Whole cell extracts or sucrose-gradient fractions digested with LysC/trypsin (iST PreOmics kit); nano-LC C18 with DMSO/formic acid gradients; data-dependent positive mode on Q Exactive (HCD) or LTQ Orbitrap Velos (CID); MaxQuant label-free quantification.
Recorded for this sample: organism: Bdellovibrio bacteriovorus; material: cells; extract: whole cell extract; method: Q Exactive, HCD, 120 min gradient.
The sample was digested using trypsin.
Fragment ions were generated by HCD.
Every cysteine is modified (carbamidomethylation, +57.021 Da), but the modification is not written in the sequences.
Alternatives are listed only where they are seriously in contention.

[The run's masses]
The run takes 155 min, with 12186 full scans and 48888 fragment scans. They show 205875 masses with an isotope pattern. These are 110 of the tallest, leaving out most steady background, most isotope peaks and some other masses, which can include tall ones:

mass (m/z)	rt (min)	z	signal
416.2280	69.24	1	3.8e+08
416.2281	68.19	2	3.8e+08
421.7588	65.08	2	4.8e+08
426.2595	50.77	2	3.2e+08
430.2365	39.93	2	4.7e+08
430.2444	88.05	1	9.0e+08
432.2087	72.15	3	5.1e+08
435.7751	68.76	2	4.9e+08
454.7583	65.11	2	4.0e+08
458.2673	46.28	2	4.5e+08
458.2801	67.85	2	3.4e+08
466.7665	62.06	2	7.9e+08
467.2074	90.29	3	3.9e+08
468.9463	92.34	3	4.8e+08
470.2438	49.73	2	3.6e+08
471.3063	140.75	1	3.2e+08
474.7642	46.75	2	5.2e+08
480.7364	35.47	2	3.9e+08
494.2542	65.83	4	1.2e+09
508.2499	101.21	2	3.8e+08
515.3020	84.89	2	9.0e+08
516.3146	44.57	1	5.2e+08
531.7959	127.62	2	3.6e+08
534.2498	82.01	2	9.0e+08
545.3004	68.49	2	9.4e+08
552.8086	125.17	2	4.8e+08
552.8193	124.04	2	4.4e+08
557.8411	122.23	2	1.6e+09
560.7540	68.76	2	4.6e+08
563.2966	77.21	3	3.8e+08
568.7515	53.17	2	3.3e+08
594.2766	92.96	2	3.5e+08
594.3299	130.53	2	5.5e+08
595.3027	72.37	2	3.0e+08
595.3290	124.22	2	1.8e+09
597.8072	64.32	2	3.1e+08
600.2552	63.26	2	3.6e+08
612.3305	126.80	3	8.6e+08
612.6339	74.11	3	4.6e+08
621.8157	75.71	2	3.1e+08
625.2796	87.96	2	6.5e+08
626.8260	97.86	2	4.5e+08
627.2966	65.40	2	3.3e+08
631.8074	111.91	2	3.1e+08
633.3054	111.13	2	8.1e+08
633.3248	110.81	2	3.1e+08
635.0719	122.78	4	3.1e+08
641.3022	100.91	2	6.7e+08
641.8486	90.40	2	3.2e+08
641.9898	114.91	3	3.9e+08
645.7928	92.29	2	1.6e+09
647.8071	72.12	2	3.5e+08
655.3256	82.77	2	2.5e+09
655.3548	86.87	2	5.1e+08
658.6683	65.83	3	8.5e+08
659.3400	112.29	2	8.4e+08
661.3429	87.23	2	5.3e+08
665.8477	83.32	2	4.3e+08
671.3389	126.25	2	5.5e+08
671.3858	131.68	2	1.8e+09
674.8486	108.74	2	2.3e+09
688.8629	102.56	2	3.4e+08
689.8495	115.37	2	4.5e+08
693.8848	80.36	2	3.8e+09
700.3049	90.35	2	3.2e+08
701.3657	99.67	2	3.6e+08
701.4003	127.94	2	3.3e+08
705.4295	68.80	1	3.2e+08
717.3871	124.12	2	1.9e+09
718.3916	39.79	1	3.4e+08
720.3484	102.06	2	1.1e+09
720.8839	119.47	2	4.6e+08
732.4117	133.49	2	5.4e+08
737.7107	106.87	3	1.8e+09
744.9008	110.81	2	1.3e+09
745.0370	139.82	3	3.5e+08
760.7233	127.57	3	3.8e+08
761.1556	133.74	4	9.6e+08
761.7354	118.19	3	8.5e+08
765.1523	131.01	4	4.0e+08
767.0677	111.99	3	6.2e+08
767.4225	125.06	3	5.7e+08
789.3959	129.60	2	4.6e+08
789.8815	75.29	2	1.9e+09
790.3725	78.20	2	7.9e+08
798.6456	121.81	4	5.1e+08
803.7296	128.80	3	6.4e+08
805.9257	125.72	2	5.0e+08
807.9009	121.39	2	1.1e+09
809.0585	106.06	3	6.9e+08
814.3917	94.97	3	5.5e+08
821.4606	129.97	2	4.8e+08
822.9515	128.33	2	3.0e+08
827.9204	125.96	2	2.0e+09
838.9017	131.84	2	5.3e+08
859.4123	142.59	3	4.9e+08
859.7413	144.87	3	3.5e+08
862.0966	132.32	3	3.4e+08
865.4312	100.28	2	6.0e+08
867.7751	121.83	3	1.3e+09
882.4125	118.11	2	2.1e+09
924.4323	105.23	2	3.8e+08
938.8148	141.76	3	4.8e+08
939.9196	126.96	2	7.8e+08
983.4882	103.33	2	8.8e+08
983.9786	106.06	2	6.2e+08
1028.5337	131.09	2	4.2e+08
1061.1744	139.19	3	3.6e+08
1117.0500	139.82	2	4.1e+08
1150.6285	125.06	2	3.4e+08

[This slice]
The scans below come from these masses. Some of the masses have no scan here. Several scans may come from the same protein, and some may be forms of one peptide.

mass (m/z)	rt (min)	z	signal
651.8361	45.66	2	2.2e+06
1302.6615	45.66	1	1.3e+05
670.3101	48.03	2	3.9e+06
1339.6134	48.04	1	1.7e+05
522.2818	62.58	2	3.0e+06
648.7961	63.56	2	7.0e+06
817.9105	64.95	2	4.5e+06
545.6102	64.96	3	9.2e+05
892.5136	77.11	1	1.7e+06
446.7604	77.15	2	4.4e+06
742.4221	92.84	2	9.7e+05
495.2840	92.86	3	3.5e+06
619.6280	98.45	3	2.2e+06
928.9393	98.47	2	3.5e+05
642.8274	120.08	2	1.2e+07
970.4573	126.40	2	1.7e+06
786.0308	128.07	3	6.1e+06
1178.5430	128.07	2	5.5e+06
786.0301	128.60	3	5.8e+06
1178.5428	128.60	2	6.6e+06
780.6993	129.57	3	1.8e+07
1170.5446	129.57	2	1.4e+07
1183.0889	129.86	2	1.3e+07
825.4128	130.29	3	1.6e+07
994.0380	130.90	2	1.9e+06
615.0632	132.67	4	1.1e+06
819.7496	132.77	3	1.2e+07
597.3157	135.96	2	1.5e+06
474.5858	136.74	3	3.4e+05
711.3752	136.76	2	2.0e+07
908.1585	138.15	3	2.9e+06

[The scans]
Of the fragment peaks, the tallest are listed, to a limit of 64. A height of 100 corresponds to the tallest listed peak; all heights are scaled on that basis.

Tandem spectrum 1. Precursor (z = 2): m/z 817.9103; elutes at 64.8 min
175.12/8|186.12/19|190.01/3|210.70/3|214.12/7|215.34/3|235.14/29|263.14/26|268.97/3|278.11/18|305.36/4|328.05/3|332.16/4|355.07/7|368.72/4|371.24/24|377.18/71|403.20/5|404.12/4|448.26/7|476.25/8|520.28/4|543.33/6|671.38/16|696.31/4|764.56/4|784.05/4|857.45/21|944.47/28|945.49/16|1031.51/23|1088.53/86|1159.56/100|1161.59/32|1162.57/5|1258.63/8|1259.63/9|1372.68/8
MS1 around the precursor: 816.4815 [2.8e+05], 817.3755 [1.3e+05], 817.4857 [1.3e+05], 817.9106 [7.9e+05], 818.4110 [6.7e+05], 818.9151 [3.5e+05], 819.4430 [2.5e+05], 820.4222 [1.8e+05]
Possible peptides: {"VYNVAGSSGEGAATPVR": "99%"}
Source protein: Uncharacterized protein (Bd3702, Q6MH56)
Labelled peaks:
y13+: 1159.56
y12+: 1088.53
b3+: 377.18
a2+: 235.14
y10+: 944.47
b2+: 263.14
y3+: 371.24
y11+: 1031.51
y9+: 857.45
internal NV-CO: 186.12
internal YN: 278.11
y7+: 671.38
y14+ isotope: 1259.63
y14+: 1258.63
y15+: 1372.68
y1+: 175.12
b4+: 476.25
a4+: 448.26
internal NV: 214.12
y5+: 543.33

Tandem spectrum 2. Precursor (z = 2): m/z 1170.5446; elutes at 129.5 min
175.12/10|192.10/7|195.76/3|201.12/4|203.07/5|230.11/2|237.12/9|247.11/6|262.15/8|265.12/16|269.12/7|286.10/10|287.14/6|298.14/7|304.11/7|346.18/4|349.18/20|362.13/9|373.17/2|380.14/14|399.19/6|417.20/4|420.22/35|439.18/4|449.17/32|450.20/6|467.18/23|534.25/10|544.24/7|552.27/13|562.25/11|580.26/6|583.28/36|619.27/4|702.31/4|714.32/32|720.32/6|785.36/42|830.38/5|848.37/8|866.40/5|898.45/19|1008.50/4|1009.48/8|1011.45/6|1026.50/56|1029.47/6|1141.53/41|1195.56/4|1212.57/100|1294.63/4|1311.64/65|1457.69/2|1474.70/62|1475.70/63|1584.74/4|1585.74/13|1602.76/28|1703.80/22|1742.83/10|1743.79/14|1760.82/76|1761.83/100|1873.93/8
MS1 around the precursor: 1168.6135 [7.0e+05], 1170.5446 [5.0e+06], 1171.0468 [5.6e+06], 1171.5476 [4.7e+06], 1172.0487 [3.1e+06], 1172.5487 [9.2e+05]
Possible peptides: {"YTDSIGTQYVADQLAMYASSR": "99%"}
Source protein: enoyl-CoA hydratase (Bd1836, Q6MM12)
Labelled peaks:
y16+ isotope: 1761.83
y11+: 1212.57
y16+: 1760.82
y12+: 1311.64
y13+ isotope: 1475.70
y13+: 1474.70
y9+: 1026.50
y7+: 785.36
y10+: 1141.53
y5+: 583.28
y4+: 420.22
b4-H2O+: 449.17
y6+: 714.32
y14+: 1602.76
b4+: 467.18
y15+: 1703.80
y3+: 349.18
y8+: 898.45
b2+: 265.12
b3+: 380.14
y16-NH3+: 1743.79
a5+: 552.27
y14-NH3+: 1585.74
b5-H2O+: 562.25
y1+: 175.12
internal TDS-H2O: 286.10
y16-H2O+: 1742.83
a2+: 237.12
b3-H2O+: 362.13
b8-H2O+: 848.37
y2+: 262.15
y9-NH3+: 1009.48
internal TDS: 304.11
internal GTQ-H2O: 269.12
b9-H2O+: 1011.45
internal GTQ: 287.14
b7-H2O+: 720.32
b2-H2O+: 247.11
b5+: 580.26
internal GTQY: 450.20
internal DS: 203.07
internal SI: 201.12
y9-H2O+: 1008.50
a4+: 439.18
b6-H2O+: 619.27
y14-H2O+: 1584.74
internal TDSI: 417.20
internal DSIG: 373.17
internal TQ: 230.11

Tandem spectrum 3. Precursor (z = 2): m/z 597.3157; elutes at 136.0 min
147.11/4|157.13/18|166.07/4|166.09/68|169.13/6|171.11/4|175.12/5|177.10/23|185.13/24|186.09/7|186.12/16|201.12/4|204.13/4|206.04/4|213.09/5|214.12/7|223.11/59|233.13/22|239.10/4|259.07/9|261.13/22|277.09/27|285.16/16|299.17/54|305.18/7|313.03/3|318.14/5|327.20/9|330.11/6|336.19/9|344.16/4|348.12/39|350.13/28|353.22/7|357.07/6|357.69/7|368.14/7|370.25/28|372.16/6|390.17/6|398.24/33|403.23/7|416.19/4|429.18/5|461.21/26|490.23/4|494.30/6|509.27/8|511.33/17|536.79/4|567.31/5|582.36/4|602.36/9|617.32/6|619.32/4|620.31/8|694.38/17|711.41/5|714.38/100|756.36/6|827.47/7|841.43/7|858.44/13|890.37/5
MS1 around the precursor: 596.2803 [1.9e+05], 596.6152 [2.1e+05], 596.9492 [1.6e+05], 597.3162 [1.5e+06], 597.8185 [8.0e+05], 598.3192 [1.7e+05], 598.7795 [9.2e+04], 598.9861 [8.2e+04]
Possible peptides: {"LANVLAEM[Oxidation]IGF": "99%"}
Source protein: Uncharacterized protein (Bd2109, Q6MLA6)
Labelled peaks:
y1+: 166.09
y2+: 223.11
b3+: 299.17
internal AEM[Oxidation]: 348.12
b4+: 398.24
a4+: 370.25
internal LAEM[Oxidation]: 461.21
b2+: 185.13
a2+: 157.13
b5+: 511.33
b7-NH3+: 694.38
internal ANV: 285.16
b8+: 858.44
y3+: 336.19
internal NVL: 327.20
internal AEM[Oxidation]-H2O: 330.11
internal EM[Oxidation]I-H2O: 372.16
b5-NH3+: 494.30
internal EM[Oxidation]I: 390.17
b7+: 711.41
b6+: 582.36

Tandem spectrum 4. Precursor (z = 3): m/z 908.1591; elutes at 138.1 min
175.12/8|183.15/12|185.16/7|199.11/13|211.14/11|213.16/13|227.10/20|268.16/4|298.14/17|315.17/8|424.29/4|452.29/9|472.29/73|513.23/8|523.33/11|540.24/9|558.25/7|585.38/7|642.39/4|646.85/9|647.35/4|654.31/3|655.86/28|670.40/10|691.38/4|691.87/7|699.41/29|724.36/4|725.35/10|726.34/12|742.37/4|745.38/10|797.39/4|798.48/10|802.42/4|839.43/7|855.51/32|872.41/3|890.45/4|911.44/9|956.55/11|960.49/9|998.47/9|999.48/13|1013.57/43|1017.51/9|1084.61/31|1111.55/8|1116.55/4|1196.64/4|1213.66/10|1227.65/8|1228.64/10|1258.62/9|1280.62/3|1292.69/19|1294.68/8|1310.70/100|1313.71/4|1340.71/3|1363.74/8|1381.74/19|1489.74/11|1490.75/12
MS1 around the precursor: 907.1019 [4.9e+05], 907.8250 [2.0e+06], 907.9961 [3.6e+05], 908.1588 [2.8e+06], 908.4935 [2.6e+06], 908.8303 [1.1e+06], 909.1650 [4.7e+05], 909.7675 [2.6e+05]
Possible peptides: {"GGNSELLAFAGPLLAPEAGTGVNIPLSR with an M+1 precursor": "99%"}
Source protein: Uncharacterized protein (Bd3702, Q6MH56)
Labelled peaks:
y13+: 1310.70
y4+: 472.29
y10+: 1013.57
y8+: 855.51
y11+: 1084.61
y6+: 699.41
y13++: 655.86
internal PE: 227.10
y14+: 1381.74
y13-H2O+: 1292.69
internal APE: 298.14
b11-H2O+: 999.48
internal PE-CO: 199.11
internal PL-CO: 183.15
y9+: 956.55
internal PL: 211.14
y12+: 1213.66
b8-NH3+: 725.35
y7+: 798.48
b10+: 960.49
b11+: 1017.51
y13-H2O++: 646.85
b6-H2O+: 540.24
b13+: 1227.65
internal GTGV: 315.17
y14-H2O+: 1363.74
y1+: 175.12
internal PEAGTG: 513.23
y5+: 585.38
b6+: 558.25
y13-NH3++: 647.35
y14++: 691.38
internal GPL: 268.16
b8+: 742.37
y12-NH3+: 1196.64
b8-H2O+: 724.36
b14+: 1340.71
b9-NH3+: 872.41
b7-NH3+: 654.31

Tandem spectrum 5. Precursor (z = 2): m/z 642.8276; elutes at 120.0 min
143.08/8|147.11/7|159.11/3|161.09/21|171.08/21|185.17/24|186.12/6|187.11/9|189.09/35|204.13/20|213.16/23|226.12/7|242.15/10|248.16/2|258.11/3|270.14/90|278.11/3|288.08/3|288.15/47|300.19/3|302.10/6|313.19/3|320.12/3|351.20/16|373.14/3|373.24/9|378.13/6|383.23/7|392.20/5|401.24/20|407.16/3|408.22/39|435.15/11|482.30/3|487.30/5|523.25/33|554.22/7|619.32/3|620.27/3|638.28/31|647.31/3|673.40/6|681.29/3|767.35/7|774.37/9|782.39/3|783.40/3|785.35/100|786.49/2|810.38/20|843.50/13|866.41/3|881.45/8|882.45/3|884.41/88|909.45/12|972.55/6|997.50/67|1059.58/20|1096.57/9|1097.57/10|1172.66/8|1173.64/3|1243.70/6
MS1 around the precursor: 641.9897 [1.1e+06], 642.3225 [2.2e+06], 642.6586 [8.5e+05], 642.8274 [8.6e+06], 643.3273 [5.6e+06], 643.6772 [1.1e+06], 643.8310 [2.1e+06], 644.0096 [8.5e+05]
Possible peptides: {"TSVLVFDDGFGK": "99%"}
Source protein: Uncharacterized protein (Bd2109, Q6MLA6)
Labelled peaks:
y7+: 785.35
b3-H2O+: 270.14
y8+: 884.41
y9+: 997.50
b3+: 288.15
y4+: 408.22
b2+: 189.09
y5+: 523.25
y6+: 638.28
internal VL-CO: 185.17
internal VL: 213.16
b2-H2O+: 171.08
a2+: 161.09
b4+: 401.24
y2+: 204.13
y3+: 351.20
internal FDDG: 435.15
y10+ isotope: 1097.57
a4+: 373.24
y2-NH3+: 187.11
y10+: 1096.57
b4-H2O+: 383.23
y1+: 147.11
y2-H2O+: 186.12
internal FDD: 378.13
internal DDG: 288.08
b5-H2O+: 482.30
internal DGF: 320.12
y6-H2O+: 620.27
internal SVL: 300.19
Probable co-eluting peptide: VDREFYVLQSEFYTK/3 at m/z 641.99, with y2+ 248.16, b5+ 647.31, y6+ 774.37, b6+ 810.38, b7+ 909.45

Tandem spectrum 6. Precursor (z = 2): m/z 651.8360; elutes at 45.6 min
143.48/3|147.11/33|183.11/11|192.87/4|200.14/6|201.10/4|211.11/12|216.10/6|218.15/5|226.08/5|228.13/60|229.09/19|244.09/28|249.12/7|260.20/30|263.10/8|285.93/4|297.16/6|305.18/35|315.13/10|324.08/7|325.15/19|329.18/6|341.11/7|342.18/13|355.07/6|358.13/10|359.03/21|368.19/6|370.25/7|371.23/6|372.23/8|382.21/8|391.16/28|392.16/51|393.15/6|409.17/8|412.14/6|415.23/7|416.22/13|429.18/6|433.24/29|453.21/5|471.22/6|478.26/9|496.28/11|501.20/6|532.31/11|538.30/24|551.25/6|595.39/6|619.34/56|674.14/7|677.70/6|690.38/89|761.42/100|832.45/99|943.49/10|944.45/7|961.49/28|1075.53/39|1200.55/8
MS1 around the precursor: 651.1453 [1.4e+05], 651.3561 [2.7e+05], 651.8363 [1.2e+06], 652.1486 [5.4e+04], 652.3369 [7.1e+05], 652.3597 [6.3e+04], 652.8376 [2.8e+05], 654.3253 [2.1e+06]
Possible peptides: {"LNNEAAASVQSAK": "99%"}
Source protein: Uncharacterized protein (Bd3702, Q6MH56)
Labelled peaks:
y8+: 761.42
y9+: 832.45
y7+: 690.38
b2+: 228.13
y6+: 619.34
y11+: 1075.53
y3+: 305.18
y1+: 147.11
y4+: 433.24
y10+: 961.49
internal NE: 244.09
internal NN: 229.09
b3-NH3+: 325.15
y4-NH3+: 416.22
b3+: 342.18
b2-NH3+: 211.11
y5+: 532.31
y10-H2O+: 943.49
internal NEA: 315.13
internal NNE: 358.13
y4-H2O+: 415.23
b4+: 471.22
internal QS: 216.10
a2+: 200.14
b4-H2O+: 453.21
y2+: 218.15
internal NE-H2O: 226.08
internal NN-CO: 201.10

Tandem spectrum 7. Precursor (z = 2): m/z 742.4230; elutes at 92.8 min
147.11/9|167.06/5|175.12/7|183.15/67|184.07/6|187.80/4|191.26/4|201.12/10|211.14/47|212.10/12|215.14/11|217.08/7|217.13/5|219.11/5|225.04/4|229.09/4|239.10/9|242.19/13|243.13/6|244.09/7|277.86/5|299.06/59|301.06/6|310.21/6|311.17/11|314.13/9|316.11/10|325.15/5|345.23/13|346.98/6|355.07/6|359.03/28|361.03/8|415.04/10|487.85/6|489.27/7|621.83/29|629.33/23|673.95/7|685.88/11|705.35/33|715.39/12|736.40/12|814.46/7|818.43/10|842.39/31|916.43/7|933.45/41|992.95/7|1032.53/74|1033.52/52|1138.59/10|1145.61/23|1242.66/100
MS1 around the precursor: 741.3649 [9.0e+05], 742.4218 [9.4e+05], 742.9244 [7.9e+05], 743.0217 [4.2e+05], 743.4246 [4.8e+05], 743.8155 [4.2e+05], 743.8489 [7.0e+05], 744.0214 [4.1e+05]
Possible peptides: {"IKPIVDLTDDNLK": "98%"}
Source protein: Uncharacterized protein (Bd3702, Q6MH56)
Labelled peaks:
y11+: 1242.66
y9+: 1032.53
y8+: 933.45
y6+: 705.35
y11++: 621.83
y10+: 1145.61
b2+: 242.19
y12++: 685.88
y7+: 818.43
y1+: 147.11
y4+: 489.27
y8-NH3+: 916.43
internal PIV: 310.21

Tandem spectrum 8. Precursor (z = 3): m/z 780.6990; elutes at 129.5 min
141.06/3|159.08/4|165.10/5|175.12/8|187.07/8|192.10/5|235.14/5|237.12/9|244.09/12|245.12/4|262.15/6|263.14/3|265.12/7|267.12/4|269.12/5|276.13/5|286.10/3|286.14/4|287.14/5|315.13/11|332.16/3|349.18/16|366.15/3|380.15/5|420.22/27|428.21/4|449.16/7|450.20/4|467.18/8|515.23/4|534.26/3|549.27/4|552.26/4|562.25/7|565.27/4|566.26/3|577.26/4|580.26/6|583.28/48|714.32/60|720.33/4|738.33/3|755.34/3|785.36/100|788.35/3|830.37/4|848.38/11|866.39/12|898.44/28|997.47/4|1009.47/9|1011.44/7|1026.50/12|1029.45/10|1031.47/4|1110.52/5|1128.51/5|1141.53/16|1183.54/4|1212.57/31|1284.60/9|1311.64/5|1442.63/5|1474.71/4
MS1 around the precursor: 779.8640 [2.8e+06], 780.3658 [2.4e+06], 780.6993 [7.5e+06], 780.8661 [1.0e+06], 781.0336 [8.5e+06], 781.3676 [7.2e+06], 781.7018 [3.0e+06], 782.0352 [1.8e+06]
The same neutral mass as scan 2, in a different charge state and at about the same time. The peaks in common include scan 2's y6+, y7+, y8+, y9+, y10+, y11+, y12+ and y13+.
Possible peptides: {"YTDSIGTQYVADQLAMYASSR": "99%"}
Source protein: enoyl-CoA hydratase (Bd1836, Q6MM12)
Labelled peaks:
y7+: 785.36
y6+: 714.32
y5+: 583.28
y11+: 1212.57
y8+: 898.44
y4+: 420.22
y10+: 1141.53
y3+: 349.18
y9+: 1026.50
b8+: 866.39
internal DQ: 244.09
internal ADQ: 315.13
b8-H2O+: 848.38
b9+: 1029.45
y9-NH3+: 1009.47
a2+: 237.12
y1+: 175.12
b4+: 467.18
internal AD: 187.07
b9-H2O+: 1011.44
b5-H2O+: 562.25
b2+: 265.12
y2+: 262.15
b5+: 580.26
y12+: 1311.64
b3+: 380.15
internal GTQ-H2O: 269.12
b13+: 1442.63
b10-H2O+: 1110.52
internal GTQ: 287.14
internal YV-CO: 235.14
a5+: 552.26
y5-H2O+: 565.27
b7-H2O+: 720.33
internal GT: 159.08
y2-NH3+: 245.12
internal ADQL: 428.21
y13+: 1474.71
internal VAD: 286.14
y3-NH3+: 332.16
internal YV: 263.14
y5-NH3+: 566.26
internal AMY: 366.15
internal GT-H2O: 141.06
b7+: 738.33

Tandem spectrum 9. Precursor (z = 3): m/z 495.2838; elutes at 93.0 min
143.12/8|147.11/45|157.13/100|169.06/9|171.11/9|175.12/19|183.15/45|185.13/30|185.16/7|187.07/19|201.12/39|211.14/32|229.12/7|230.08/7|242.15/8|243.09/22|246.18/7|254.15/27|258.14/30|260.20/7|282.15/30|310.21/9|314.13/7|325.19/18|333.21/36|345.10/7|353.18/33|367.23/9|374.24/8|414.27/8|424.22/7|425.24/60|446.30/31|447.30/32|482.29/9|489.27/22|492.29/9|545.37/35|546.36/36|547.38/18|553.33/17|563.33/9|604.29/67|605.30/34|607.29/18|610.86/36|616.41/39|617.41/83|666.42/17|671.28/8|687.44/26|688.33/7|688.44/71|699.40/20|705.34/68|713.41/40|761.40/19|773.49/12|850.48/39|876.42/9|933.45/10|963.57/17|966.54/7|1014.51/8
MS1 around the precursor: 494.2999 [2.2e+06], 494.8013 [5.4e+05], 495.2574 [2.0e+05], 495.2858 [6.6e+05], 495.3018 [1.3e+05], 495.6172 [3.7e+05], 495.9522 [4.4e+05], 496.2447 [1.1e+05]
Same neutral mass as scan 7, in a different charge state and at about the same time. Recurring here: that scan's y1+, y4+, y6+ and y8+.
Possible peptides: {"IKPIVDLTDDNLK": "98%"}
Source protein: Uncharacterized protein (Bd3702, Q6MH56)
Labelled peaks:
y6+: 705.34
y5+: 604.29
y1+: 147.11
y4+: 489.27
b6+: 666.42
y8+: 933.45
y9-H2O+: 1014.51
y3+: 374.24
y2+: 260.20
Probable co-eluting peptide: EGLAAVISVK/2 at m/z 493.80, with b2+ 187.07, y2+ 246.18, y3+ 333.21, y4+ 446.30, y5+ 545.37, y7+ 687.44

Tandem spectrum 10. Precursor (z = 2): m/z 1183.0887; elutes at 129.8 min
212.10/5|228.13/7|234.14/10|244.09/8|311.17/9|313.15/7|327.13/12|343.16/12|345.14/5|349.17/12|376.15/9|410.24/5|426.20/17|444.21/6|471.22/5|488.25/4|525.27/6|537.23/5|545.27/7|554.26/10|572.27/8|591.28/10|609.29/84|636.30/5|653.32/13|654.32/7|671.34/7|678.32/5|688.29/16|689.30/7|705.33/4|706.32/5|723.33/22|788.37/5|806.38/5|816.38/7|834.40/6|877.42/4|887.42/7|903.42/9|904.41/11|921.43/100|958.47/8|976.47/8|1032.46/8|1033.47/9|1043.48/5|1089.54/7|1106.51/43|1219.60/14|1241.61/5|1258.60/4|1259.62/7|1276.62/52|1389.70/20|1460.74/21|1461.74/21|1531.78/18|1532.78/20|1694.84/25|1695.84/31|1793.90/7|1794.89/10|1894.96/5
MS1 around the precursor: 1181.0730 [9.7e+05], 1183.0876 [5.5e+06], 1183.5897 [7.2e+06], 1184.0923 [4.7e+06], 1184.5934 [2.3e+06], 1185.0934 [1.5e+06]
Possible peptides: {"GAVDQTVYAALGLGQPTNPYDSK": "99%"}
Source protein: enoyl-CoA hydratase (Bd1836, Q6MM12)
Labelled peaks:
y8+: 921.43
y5+: 609.29
y12+: 1276.62
y10+: 1106.51
y16+ isotope: 1695.84
y16+: 1694.84
y6+: 723.33
y14+ isotope: 1461.74
y14+: 1460.74
y13+: 1389.70
y15+ isotope: 1532.78
y15+: 1531.78
internal PTNPYD: 688.29
y11+: 1219.60
b7-H2O+: 653.32
b4+: 343.16
internal DQT-H2O: 327.13
y3+: 349.17
y8-NH3+: 904.41
b6-H2O+: 554.26
y17+ isotope: 1794.89
y2+: 234.14
y5-H2O+: 591.28
y8-H2O+: 903.42
internal PYD: 376.15
y9-NH3+ isotope: 1033.47
y9-NH3+: 1032.46
b6+: 572.27
b10+: 976.47
internal DQ: 244.09
b10-H2O+: 958.47
b7+: 671.34
b8-H2O+: 816.38
internal PTN: 313.15
b9-H2O+: 887.42
b7-NH3+: 654.32
b3+: 228.13
y17+: 1793.90
internal VDQT: 444.21
b8+: 834.40
internal DQT: 345.14
internal NP: 212.10
b5+: 471.22
y18+: 1894.96
y7-H2O+: 806.38
y6-H2O+: 705.33
y12-H2O+: 1258.60

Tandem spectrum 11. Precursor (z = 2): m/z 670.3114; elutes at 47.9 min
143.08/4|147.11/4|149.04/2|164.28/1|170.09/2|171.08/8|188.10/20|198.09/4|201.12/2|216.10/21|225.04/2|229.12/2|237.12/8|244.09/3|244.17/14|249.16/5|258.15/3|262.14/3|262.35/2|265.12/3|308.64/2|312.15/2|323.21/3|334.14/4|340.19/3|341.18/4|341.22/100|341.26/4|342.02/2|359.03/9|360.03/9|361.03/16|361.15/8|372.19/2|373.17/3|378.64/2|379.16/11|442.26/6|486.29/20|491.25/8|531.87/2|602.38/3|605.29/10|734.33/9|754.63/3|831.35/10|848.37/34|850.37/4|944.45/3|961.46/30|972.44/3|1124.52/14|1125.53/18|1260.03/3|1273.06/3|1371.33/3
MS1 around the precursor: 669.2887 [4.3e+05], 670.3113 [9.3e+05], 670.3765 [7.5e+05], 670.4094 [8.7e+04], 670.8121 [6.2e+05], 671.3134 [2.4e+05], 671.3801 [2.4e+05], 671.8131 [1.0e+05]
Possible peptides: {"NTYLNENTQDK": "99%"}
Source protein: Uncharacterized protein (Bd3702, Q6MH56)
Labelled peaks:
y7+: 848.37
y8+: 961.46
b2+: 216.10
a2+: 188.10
y9+ isotope: 1125.53
y9+: 1124.52
b3+: 379.16
y5+: 605.29
y6+: 734.33
b3-H2O+: 361.15
y4+: 491.25
internal TY-CO: 237.12
b2-H2O+: 198.09
y1+: 147.11
y2+: 262.14
y3-NH3+: 373.17
y8-NH3+: 944.45
internal TY: 265.12
internal NE: 244.09
y3-H2O+: 372.19

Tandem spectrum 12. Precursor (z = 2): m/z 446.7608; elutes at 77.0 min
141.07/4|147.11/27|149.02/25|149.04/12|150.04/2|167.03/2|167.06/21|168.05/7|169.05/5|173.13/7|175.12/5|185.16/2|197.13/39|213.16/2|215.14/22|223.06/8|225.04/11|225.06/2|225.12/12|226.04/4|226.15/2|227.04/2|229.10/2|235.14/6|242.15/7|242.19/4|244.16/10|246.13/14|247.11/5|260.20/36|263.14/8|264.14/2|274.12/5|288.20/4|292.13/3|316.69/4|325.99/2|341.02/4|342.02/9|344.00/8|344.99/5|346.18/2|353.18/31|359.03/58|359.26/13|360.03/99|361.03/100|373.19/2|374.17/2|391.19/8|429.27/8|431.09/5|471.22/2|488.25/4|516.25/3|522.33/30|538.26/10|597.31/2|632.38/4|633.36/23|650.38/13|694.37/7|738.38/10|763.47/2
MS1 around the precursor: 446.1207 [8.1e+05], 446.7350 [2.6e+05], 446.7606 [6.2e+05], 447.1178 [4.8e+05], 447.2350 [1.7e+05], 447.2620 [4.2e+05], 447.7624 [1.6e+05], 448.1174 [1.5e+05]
Possible peptides: {"ELQYVLK": "99%"}
Source protein: Uncharacterized protein (Bd2109, Q6MLA6)
Labelled peaks:
y2+: 260.20
b3-H2O+: 353.18
y4+: 522.33
y1+: 147.11
y5-NH3+: 633.36
a2+: 215.14
y5+: 650.38
y3+: 359.26
b2-H2O+: 225.12
y2-H2O+: 242.19
b4-H2O+: 516.25
y6+: 763.47

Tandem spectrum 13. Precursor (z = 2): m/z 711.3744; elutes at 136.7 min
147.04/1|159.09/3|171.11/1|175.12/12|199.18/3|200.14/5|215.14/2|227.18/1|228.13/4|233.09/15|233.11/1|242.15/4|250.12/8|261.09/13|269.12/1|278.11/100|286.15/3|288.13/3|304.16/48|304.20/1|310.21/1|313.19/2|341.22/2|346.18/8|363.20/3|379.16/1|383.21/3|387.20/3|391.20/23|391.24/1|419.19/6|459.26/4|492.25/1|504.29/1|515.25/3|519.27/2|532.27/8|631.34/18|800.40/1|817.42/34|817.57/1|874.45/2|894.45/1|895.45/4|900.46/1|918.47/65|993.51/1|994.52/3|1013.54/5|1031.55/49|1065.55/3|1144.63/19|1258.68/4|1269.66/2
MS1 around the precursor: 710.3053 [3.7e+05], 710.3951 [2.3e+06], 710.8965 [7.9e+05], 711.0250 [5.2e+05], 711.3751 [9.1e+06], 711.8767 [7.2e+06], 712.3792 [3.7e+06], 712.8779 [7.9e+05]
Possible peptides: {"YNILTWVLDER": "99%"}
Source protein: Uncharacterized protein (Bd2109, Q6MLA6)
Labelled peaks:
b2+: 278.11
y7+: 918.47
y8+: 1031.55
y2+: 304.16
y6+: 817.42
b3+: 391.20
y9+: 1144.63
y5+: 631.34
b2-NH3+: 261.09
y1+: 175.12
a2+: 250.12
y4+: 532.27
y3+: 419.19
y8-H2O+: 1013.54
internal NI-CO: 200.14
y10+: 1258.68
internal NI: 228.13
internal IL-CO: 199.18
internal TW: 288.13
y2-H2O+: 286.15
a3+: 363.20
internal TWV: 387.20
imm W: 159.09
y4-NH3+: 515.25
internal NIL: 341.22
internal LT: 215.14
y7-H2O+: 900.46
b4+: 504.29
internal IL: 227.18

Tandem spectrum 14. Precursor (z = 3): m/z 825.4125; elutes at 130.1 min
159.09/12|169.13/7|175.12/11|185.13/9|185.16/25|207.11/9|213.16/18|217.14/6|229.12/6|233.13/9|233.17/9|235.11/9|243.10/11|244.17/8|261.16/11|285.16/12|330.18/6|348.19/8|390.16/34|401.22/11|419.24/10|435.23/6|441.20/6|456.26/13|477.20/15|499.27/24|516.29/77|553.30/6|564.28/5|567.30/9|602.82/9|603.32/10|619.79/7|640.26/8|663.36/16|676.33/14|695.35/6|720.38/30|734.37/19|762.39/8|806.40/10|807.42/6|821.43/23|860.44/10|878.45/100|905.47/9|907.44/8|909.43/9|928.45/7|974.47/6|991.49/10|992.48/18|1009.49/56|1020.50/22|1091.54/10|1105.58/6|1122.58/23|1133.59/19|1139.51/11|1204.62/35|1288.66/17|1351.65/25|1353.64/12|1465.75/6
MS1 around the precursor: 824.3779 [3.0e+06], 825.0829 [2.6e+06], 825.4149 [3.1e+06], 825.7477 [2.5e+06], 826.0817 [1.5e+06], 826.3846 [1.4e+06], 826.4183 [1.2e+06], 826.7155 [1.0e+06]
Possible peptides: {"IVETPHEVDLAM[Oxidation]IMGTGFPPFR with an M+1 precursor": "99%"}
Source protein: enoyl-CoA hydratase (Bd1836, Q6MM12)
Labelled peaks:
y8+: 878.45
y4+: 516.29
y9+: 1009.49
b11+: 1204.62
y6+: 720.38
b12+: 1351.65
a2+: 185.16
y4-NH3+: 499.27
y10+: 1122.58
y7+: 821.43
b9+: 1020.50
b10+: 1133.59
b2+: 213.16
y9-NH3+: 992.48
y5+: 663.36
b12++: 676.33
y1+: 175.12
b7+: 806.40
y8-H2O+: 860.44
y9-H2O+: 991.49
b11++ isotope: 603.32
y3+: 419.24
b8+: 905.47
internal LA: 185.13
b11++: 602.82
b10++: 567.30
b6-H2O++: 330.18
internal VE: 229.12

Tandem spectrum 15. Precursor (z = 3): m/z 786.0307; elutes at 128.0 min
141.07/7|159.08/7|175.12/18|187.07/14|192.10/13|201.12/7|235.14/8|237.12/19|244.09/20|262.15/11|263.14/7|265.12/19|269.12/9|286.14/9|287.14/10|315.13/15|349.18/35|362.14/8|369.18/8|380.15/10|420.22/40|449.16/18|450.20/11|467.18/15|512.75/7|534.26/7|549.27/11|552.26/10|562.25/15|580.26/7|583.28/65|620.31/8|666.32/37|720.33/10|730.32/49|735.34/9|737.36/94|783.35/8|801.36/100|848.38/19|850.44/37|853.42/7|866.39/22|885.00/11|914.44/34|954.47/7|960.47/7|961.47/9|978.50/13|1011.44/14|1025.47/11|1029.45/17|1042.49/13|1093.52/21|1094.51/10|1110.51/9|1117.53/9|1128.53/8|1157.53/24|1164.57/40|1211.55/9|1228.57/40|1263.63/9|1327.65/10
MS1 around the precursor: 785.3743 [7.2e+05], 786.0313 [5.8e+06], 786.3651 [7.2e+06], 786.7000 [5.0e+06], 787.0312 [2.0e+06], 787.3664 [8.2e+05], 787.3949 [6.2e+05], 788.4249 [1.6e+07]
Compared with scan 8, the neutral mass is about 16.00 Da heavier. Recurring here: that scan's b5+, b8+, b9+, y1+, y2+, y3+, y4+ and y5+. Moved by the same mass: scan 8's y6+ to 730.32, y7+ to 801.36, y8+ to 914.44, y9+ to 1042.49, y10+ to 1157.53.
Possible peptides: {"YTDSIGTQYVADQLAM[Oxidation]YASSR": "99%"}
Source protein: enoyl-CoA hydratase (Bd1836, Q6MM12)
Labelled peaks:
y7+: 801.36
y7-CH4SO+: 737.36
y5+: 583.28
y6+: 730.32
y11-CH4SO+: 1164.57
y4+: 420.22
y11+: 1228.57
y6-CH4SO+: 666.32
y8-CH4SO+: 850.44
y3+: 349.18
y8+: 914.44
y10+: 1157.53
b8+: 866.39
y10-CH4SO+: 1093.52
internal DQ: 244.09
a2+: 237.12
b2+: 265.12
b8-H2O+: 848.38
y1+: 175.12
b4-H2O+: 449.16
b9+: 1029.45
b5-H2O+: 562.25
b4+: 467.18
internal ADQ: 315.13
internal AD: 187.07
b9-H2O+: 1011.44
y9+: 1042.49
y9-CH4SO+: 978.50
y9-NH3+: 1025.47
y2+: 262.15
y12+: 1327.65
b7-H2O+: 720.33
b3+: 380.15
internal GTQ: 287.14
internal GTQ-H2O: 269.12
internal VAD: 286.14
y11-NH3+: 1211.55
b10-H2O+: 1110.51
y12-CH4SO+: 1263.63
b10+: 1128.53
internal YV-CO: 235.14
y7-H2O+: 783.35
b3-H2O+: 362.14
internal GT: 159.08
b5+: 580.26
internal GT-H2O: 141.07
y9-H2O++: 512.75
internal SI: 201.12
internal YV: 263.14

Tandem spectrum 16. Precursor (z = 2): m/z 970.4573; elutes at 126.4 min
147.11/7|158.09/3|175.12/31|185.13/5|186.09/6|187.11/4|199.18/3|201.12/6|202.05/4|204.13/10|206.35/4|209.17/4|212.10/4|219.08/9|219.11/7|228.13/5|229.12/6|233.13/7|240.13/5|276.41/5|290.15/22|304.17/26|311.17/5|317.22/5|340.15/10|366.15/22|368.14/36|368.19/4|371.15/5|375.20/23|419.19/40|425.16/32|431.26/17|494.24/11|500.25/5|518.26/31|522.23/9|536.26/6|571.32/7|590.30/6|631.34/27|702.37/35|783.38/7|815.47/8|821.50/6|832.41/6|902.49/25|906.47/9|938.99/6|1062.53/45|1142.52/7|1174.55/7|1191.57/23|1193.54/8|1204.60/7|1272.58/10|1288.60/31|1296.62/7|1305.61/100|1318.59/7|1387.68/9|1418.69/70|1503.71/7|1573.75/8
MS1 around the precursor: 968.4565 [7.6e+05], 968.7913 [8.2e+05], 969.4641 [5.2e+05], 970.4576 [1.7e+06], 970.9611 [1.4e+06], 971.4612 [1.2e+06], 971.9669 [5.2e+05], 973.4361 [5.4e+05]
Possible peptides: {"GVFAM[Oxidation]INECSLALVEDR": "90%"}
Source protein: enoyl-CoA hydratase (Bd1836, Q6MM12)
Labelled peaks:
y11+: 1305.61
y12+: 1418.69
y9+: 1062.53
y3+: 419.19
y6+: 702.37
y11-NH3+: 1288.60
y1+: 175.12
y4+: 518.26
y5+: 631.34
b3+: 304.17
y8+: 902.49
y10+: 1191.57
b4+: 375.20
internal FAM[Oxidation]: 366.15
y2+: 290.15
a5+: 494.24
b5+: 522.23
internal AM[Oxidation]: 219.08
y7+: 815.47
y10-NH3+: 1174.55
b14-H2O+: 1503.71
internal FA: 219.11
y13++: 783.38
internal VE: 229.12
internal SL: 201.12
y4-H2O+: 500.25
internal IN: 228.13
internal LA: 185.13
y1-NH3+: 158.09

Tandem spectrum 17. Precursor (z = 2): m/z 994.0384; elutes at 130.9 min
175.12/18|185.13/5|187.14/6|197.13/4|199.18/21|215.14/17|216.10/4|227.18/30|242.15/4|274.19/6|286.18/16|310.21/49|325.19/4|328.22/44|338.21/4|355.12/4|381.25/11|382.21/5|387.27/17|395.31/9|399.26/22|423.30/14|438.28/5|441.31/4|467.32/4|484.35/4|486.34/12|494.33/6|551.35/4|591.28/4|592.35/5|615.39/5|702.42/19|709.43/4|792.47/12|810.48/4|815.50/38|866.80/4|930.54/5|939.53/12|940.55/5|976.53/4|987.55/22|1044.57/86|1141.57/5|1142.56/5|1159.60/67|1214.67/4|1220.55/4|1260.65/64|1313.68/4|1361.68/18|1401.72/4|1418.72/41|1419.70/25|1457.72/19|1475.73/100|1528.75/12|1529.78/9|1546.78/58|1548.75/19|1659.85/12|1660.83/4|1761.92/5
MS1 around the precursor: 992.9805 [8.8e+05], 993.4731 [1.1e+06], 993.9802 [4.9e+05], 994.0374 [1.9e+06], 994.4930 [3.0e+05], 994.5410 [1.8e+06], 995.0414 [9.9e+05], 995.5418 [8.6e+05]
Possible peptides: unassigned

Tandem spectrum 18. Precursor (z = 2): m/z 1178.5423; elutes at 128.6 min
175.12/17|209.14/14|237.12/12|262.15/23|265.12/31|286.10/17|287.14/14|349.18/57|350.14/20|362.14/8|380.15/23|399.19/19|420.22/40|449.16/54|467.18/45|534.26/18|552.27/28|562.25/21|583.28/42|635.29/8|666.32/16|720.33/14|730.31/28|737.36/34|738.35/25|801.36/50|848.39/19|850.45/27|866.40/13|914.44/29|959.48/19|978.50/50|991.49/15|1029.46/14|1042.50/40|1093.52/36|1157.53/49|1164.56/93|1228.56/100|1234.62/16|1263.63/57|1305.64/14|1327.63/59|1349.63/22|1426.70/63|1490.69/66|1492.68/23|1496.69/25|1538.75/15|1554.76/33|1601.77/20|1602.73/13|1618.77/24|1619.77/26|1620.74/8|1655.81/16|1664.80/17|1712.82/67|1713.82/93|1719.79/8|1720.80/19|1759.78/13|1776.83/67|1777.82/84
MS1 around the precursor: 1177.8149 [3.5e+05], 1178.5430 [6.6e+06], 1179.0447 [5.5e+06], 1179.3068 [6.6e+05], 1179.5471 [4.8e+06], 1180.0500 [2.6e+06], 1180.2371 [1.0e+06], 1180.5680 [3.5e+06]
Same neutral mass as scan 15, in a different charge state. Shared peaks include that scan's y5+, y6+, y7+, y8+, y9+, y10+, y11+ and y12+.
Possible peptides: {"YTDSIGTQYVADQLAM[Oxidation]YASSR": "99%"}
Source protein: enoyl-CoA hydratase (Bd1836, Q6MM12)
Labelled peaks:
y11+: 1228.56
y11-CH4SO+: 1164.56
y16-CH4SO+ isotope: 1713.82
y16+ isotope: 1777.82
y16-CH4SO+: 1712.82
y16+: 1776.83
y13+: 1490.69
y13-CH4SO+: 1426.70
y12+: 1327.63
y3+: 349.18
y12-CH4SO+: 1263.63
b4-H2O+: 449.16
y9-CH4SO+: 978.50
y7+: 801.36
y10+: 1157.53
b4+: 467.18
y5+: 583.28
y4+: 420.22
y9+: 1042.50
y10-CH4SO+: 1093.52
y7-CH4SO+: 737.36
y14-CH4SO+: 1554.76
b2+: 265.12
y8+: 914.44
y6+: 730.31
y8-CH4SO+: 850.45
y14+ isotope: 1619.77
y14+: 1618.77
y2+: 262.15
b3+: 380.15
b5-H2O+: 562.25
b8-H2O+: 848.39
y1+: 175.12
y15-CH4SO+: 1655.81
y6-CH4SO+: 666.32
b7-H2O+: 720.33
b9+: 1029.46
internal GTQ: 287.14
y16-NH3+: 1759.78
a2+: 237.12
y15+: 1719.79
b3-H2O+: 362.14

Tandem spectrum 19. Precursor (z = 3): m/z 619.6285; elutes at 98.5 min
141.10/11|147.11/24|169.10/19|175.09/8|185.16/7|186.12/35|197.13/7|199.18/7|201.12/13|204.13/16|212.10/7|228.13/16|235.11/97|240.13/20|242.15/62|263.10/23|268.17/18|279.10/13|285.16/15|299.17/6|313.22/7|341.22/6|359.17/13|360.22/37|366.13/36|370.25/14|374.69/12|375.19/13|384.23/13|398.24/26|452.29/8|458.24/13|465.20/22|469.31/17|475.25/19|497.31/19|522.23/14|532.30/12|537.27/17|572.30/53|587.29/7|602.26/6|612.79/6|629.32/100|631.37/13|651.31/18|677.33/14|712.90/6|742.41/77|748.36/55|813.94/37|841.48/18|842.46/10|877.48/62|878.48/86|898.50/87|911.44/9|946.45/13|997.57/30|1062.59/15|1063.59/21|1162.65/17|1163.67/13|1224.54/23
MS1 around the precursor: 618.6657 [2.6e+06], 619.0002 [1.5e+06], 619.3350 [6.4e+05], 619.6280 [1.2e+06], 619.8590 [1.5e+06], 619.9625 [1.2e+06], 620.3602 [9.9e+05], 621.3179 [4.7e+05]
Possible peptides: {"DFLEKPSEYPNFQDK": "99%"}
Source protein: Uncharacterized protein (Bd2109, Q6MLA6)
Labelled peaks:
a2+: 235.11
y6+: 748.36
y1+: 147.11
b2+: 263.10
y10+: 1224.54
y5+: 651.31
y4+: 537.27
b8+: 946.45
y6++: 374.69
y7+: 911.44
y10++: 612.79

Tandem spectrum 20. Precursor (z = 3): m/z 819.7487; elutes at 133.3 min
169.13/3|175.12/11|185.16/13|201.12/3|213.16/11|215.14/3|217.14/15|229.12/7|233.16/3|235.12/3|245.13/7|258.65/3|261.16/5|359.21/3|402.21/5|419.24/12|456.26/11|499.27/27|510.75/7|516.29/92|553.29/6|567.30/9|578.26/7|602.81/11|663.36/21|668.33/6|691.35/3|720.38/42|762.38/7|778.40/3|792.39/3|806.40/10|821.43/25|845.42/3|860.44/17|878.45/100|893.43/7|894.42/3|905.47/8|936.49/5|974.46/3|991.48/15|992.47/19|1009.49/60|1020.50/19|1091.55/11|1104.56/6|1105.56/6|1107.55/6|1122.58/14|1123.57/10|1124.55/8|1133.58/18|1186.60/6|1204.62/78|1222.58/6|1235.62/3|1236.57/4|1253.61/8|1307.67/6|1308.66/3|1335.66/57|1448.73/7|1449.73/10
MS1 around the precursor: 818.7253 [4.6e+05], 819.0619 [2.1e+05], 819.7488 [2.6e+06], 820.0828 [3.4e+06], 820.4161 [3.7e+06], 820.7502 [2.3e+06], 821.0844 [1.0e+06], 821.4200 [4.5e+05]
Possible peptides: {"IVETPHEVDLAMIMGTGFPPFR": "99%"}
Source protein: enoyl-CoA hydratase (Bd1836, Q6MM12)
Labelled peaks:
y8+: 878.45
y4+: 516.29
b11+: 1204.62
y9+: 1009.49
b12+: 1335.66
y6+: 720.38
y4-NH3+: 499.27
y7+: 821.43
y5+: 663.36
b9+: 1020.50
y9-NH3+: 992.47
b10+: 1133.58
y8-H2O+: 860.44
y9-H2O+: 991.48
internal MI-CO: 217.14
y10+: 1122.58
a2+: 185.16
y3+: 419.24
y1+: 175.12
b11++: 602.81
b2+: 213.16
b13+ isotope: 1449.73
b7+: 806.40
b10++: 567.30
b8+: 905.47
y11+: 1253.61
internal PHEVD: 578.26
b13+: 1448.73
b9++: 510.75
internal MI: 245.13
internal VE: 229.12
b12++: 668.33
b11-H2O+: 1186.60
y10-NH3+: 1105.56
y10-H2O+: 1104.56
a12+: 1307.67
y3-NH3+: 402.21
y11-NH3+: 1236.57
internal PH: 235.12
a7+: 778.40
y4++: 258.65
internal VE-CO: 201.12
y11-H2O+: 1235.62

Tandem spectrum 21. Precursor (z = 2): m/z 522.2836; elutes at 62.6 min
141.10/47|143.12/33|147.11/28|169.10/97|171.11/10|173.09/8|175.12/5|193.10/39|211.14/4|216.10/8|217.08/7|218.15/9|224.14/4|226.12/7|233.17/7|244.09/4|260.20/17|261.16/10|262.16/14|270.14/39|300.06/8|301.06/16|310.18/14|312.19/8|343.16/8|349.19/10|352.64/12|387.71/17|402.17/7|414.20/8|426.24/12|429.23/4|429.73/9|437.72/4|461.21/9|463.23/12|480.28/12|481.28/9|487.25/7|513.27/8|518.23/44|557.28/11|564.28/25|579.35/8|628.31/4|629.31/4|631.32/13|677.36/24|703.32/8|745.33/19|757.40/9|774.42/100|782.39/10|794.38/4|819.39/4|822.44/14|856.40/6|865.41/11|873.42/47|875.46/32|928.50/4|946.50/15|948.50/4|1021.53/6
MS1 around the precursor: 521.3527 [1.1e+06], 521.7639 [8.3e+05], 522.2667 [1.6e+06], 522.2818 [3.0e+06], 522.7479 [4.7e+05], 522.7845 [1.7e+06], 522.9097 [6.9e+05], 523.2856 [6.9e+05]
Possible peptides: {"PATPLTNMAK": "99%"}
Source protein: enoyl-CoA hydratase (Bd1836, Q6MM12)
Labelled peaks:
y7+: 774.42
b2+: 169.10
a2+: 141.10
b3+: 270.14
y8+: 875.46
y1+: 147.11
y5+: 564.28
y6+: 677.36
y7++: 387.71
y9+: 946.50
y4+: 463.23
b5+: 480.28
internal PLTN: 426.24
internal PLTNM: 557.28
y3+: 349.19
y2+: 218.15
y7-NH3+: 757.40
parent-H2O++: 513.27
internal TN: 216.10
internal AT: 173.09
internal TPL: 312.19
internal PL: 211.14
y8-H2O++: 429.23
internal PLTNMA: 628.31

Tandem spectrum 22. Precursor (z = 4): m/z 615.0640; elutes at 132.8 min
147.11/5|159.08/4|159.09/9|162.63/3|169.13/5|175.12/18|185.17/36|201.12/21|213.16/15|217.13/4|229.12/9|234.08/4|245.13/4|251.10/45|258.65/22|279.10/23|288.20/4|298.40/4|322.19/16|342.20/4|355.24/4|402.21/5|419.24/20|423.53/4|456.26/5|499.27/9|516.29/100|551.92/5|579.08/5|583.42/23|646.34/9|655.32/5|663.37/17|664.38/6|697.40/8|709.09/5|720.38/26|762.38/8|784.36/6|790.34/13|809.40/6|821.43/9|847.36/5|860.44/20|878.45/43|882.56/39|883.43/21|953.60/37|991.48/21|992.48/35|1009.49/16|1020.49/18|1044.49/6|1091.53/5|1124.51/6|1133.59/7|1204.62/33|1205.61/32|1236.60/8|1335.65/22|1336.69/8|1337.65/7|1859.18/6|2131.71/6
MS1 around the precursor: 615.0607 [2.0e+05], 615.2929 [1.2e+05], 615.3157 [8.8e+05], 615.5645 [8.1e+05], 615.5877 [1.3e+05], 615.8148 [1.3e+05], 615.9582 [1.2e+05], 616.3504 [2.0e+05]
The same neutral mass as scan 20, at another charge and at about the same time. Recurring here: scan 20's y3+, y4+, y4++, y5+, y6+, y7+, y8+ and y9+.
Possible peptides: {"IVETPHEVDLAMIMGTGFPPFR": "99%"}
Source protein: enoyl-CoA hydratase (Bd1836, Q6MM12)
Labelled peaks:
y4+: 516.29
y8+: 878.45
a2+: 185.17
y9-NH3+: 992.48
b11+: 1204.62
y6+: 720.38
y4++: 258.65
b12+: 1335.65
y9-H2O+: 991.48
internal VE-CO: 201.12
y3+: 419.24
y8-H2O+: 860.44
y1+: 175.12
b9+: 1020.49
y5+: 663.37
y2+: 322.19
y9+: 1009.49
b2+: 213.16
y5-NH3+: 646.34
y7+: 821.43
internal VE: 229.12
y4-NH3+: 499.27
y11-NH3+: 1236.60
b10+: 1133.59
y3-NH3+: 402.21
internal MI: 245.13
b3+: 342.20
internal GT: 159.08

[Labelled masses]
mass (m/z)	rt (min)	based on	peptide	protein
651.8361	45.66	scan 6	LNNEAAASVQSAK	Uncharacterized protein (Q6MH56)
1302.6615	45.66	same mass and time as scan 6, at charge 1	LNNEAAASVQSAK	Uncharacterized protein (Q6MH56)
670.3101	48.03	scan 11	NTYLNENTQDK	Uncharacterized protein (Q6MH56)
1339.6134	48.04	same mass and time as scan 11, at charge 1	NTYLNENTQDK	Uncharacterized protein (Q6MH56)
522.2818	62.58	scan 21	PATPLTNMAK	enoyl-CoA hydratase (Q6MM12)
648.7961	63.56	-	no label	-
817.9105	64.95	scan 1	VYNVAGSSGEGAATPVR	Uncharacterized protein (Q6MH56)
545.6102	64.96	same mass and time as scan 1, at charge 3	VYNVAGSSGEGAATPVR	Uncharacterized protein (Q6MH56)
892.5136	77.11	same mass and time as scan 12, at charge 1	ELQYVLK	Uncharacterized protein (Q6MLA6)
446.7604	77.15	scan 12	ELQYVLK	Uncharacterized protein (Q6MLA6)
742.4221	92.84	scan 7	IKPIVDLTDDNLK	Uncharacterized protein (Q6MH56)
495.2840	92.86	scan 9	IKPIVDLTDDNLK	Uncharacterized protein (Q6MH56)
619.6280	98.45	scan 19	DFLEKPSEYPNFQDK	Uncharacterized protein (Q6MLA6)
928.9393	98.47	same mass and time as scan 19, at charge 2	DFLEKPSEYPNFQDK	Uncharacterized protein (Q6MLA6)
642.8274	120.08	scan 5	TSVLVFDDGFGK	Uncharacterized protein (Q6MLA6)
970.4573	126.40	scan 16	GVFAM[Oxidation]INECSLALVEDR	enoyl-CoA hydratase (Q6MM12)
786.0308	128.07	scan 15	YTDSIGTQYVADQLAM[Oxidation]YASSR	enoyl-CoA hydratase (Q6MM12)
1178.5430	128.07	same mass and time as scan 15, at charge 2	YTDSIGTQYVADQLAM[Oxidation]YASSR	enoyl-CoA hydratase (Q6MM12)
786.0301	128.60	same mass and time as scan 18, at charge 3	YTDSIGTQYVADQLAM[Oxidation]YASSR	enoyl-CoA hydratase (Q6MM12)
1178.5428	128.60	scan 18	YTDSIGTQYVADQLAM[Oxidation]YASSR	enoyl-CoA hydratase (Q6MM12)
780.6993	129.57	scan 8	YTDSIGTQYVADQLAMYASSR	enoyl-CoA hydratase (Q6MM12)
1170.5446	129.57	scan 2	YTDSIGTQYVADQLAMYASSR	enoyl-CoA hydratase (Q6MM12)
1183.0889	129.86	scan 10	GAVDQTVYAALGLGQPTNPYDSK	enoyl-CoA hydratase (Q6MM12)
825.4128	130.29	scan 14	IVETPHEVDLAM[Oxidation]IMGTGFPPFR with an M+1 precursor	enoyl-CoA hydratase (Q6MM12)
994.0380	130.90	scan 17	no label	-
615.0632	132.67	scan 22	IVETPHEVDLAMIMGTGFPPFR	enoyl-CoA hydratase (Q6MM12)
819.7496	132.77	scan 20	IVETPHEVDLAMIMGTGFPPFR	enoyl-CoA hydratase (Q6MM12)
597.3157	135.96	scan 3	LANVLAEM[Oxidation]IGF	Uncharacterized protein (Q6MLA6)
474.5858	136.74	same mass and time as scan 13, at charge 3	YNILTWVLDER	Uncharacterized protein (Q6MLA6)
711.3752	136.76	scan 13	YNILTWVLDER	Uncharacterized protein (Q6MLA6)
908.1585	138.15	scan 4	GGNSELLAFAGPLLAPEAGTGVNIPLSR with an M+1 precursor	Uncharacterized protein (Q6MH56)

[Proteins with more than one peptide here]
- Scans 1, 4, 6, 7, 9 and 11: 5 peptides of Uncharacterized protein (Bd3702, Q6MH56). These scans cover residues 200-212, 236-252, 333-343, 367-394 and 458-470 of its 470 residues.
- Scans 2, 8, 10, 14, 15, 16, 18, 20, 21 and 22: 5 peptides of enoyl-CoA hydratase (Bd1836, Q6MM12). These scans cover residues 602-624, 630-668, 674-694 and 701-710 of its 717 residues.
- Scans 3, 5, 12, 13 and 19: 5 peptides of Uncharacterized protein (Bd2109, Q6MLA6). These scans cover residues 42-52, 62-76, 121-127 and 174-196 of its 196 residues.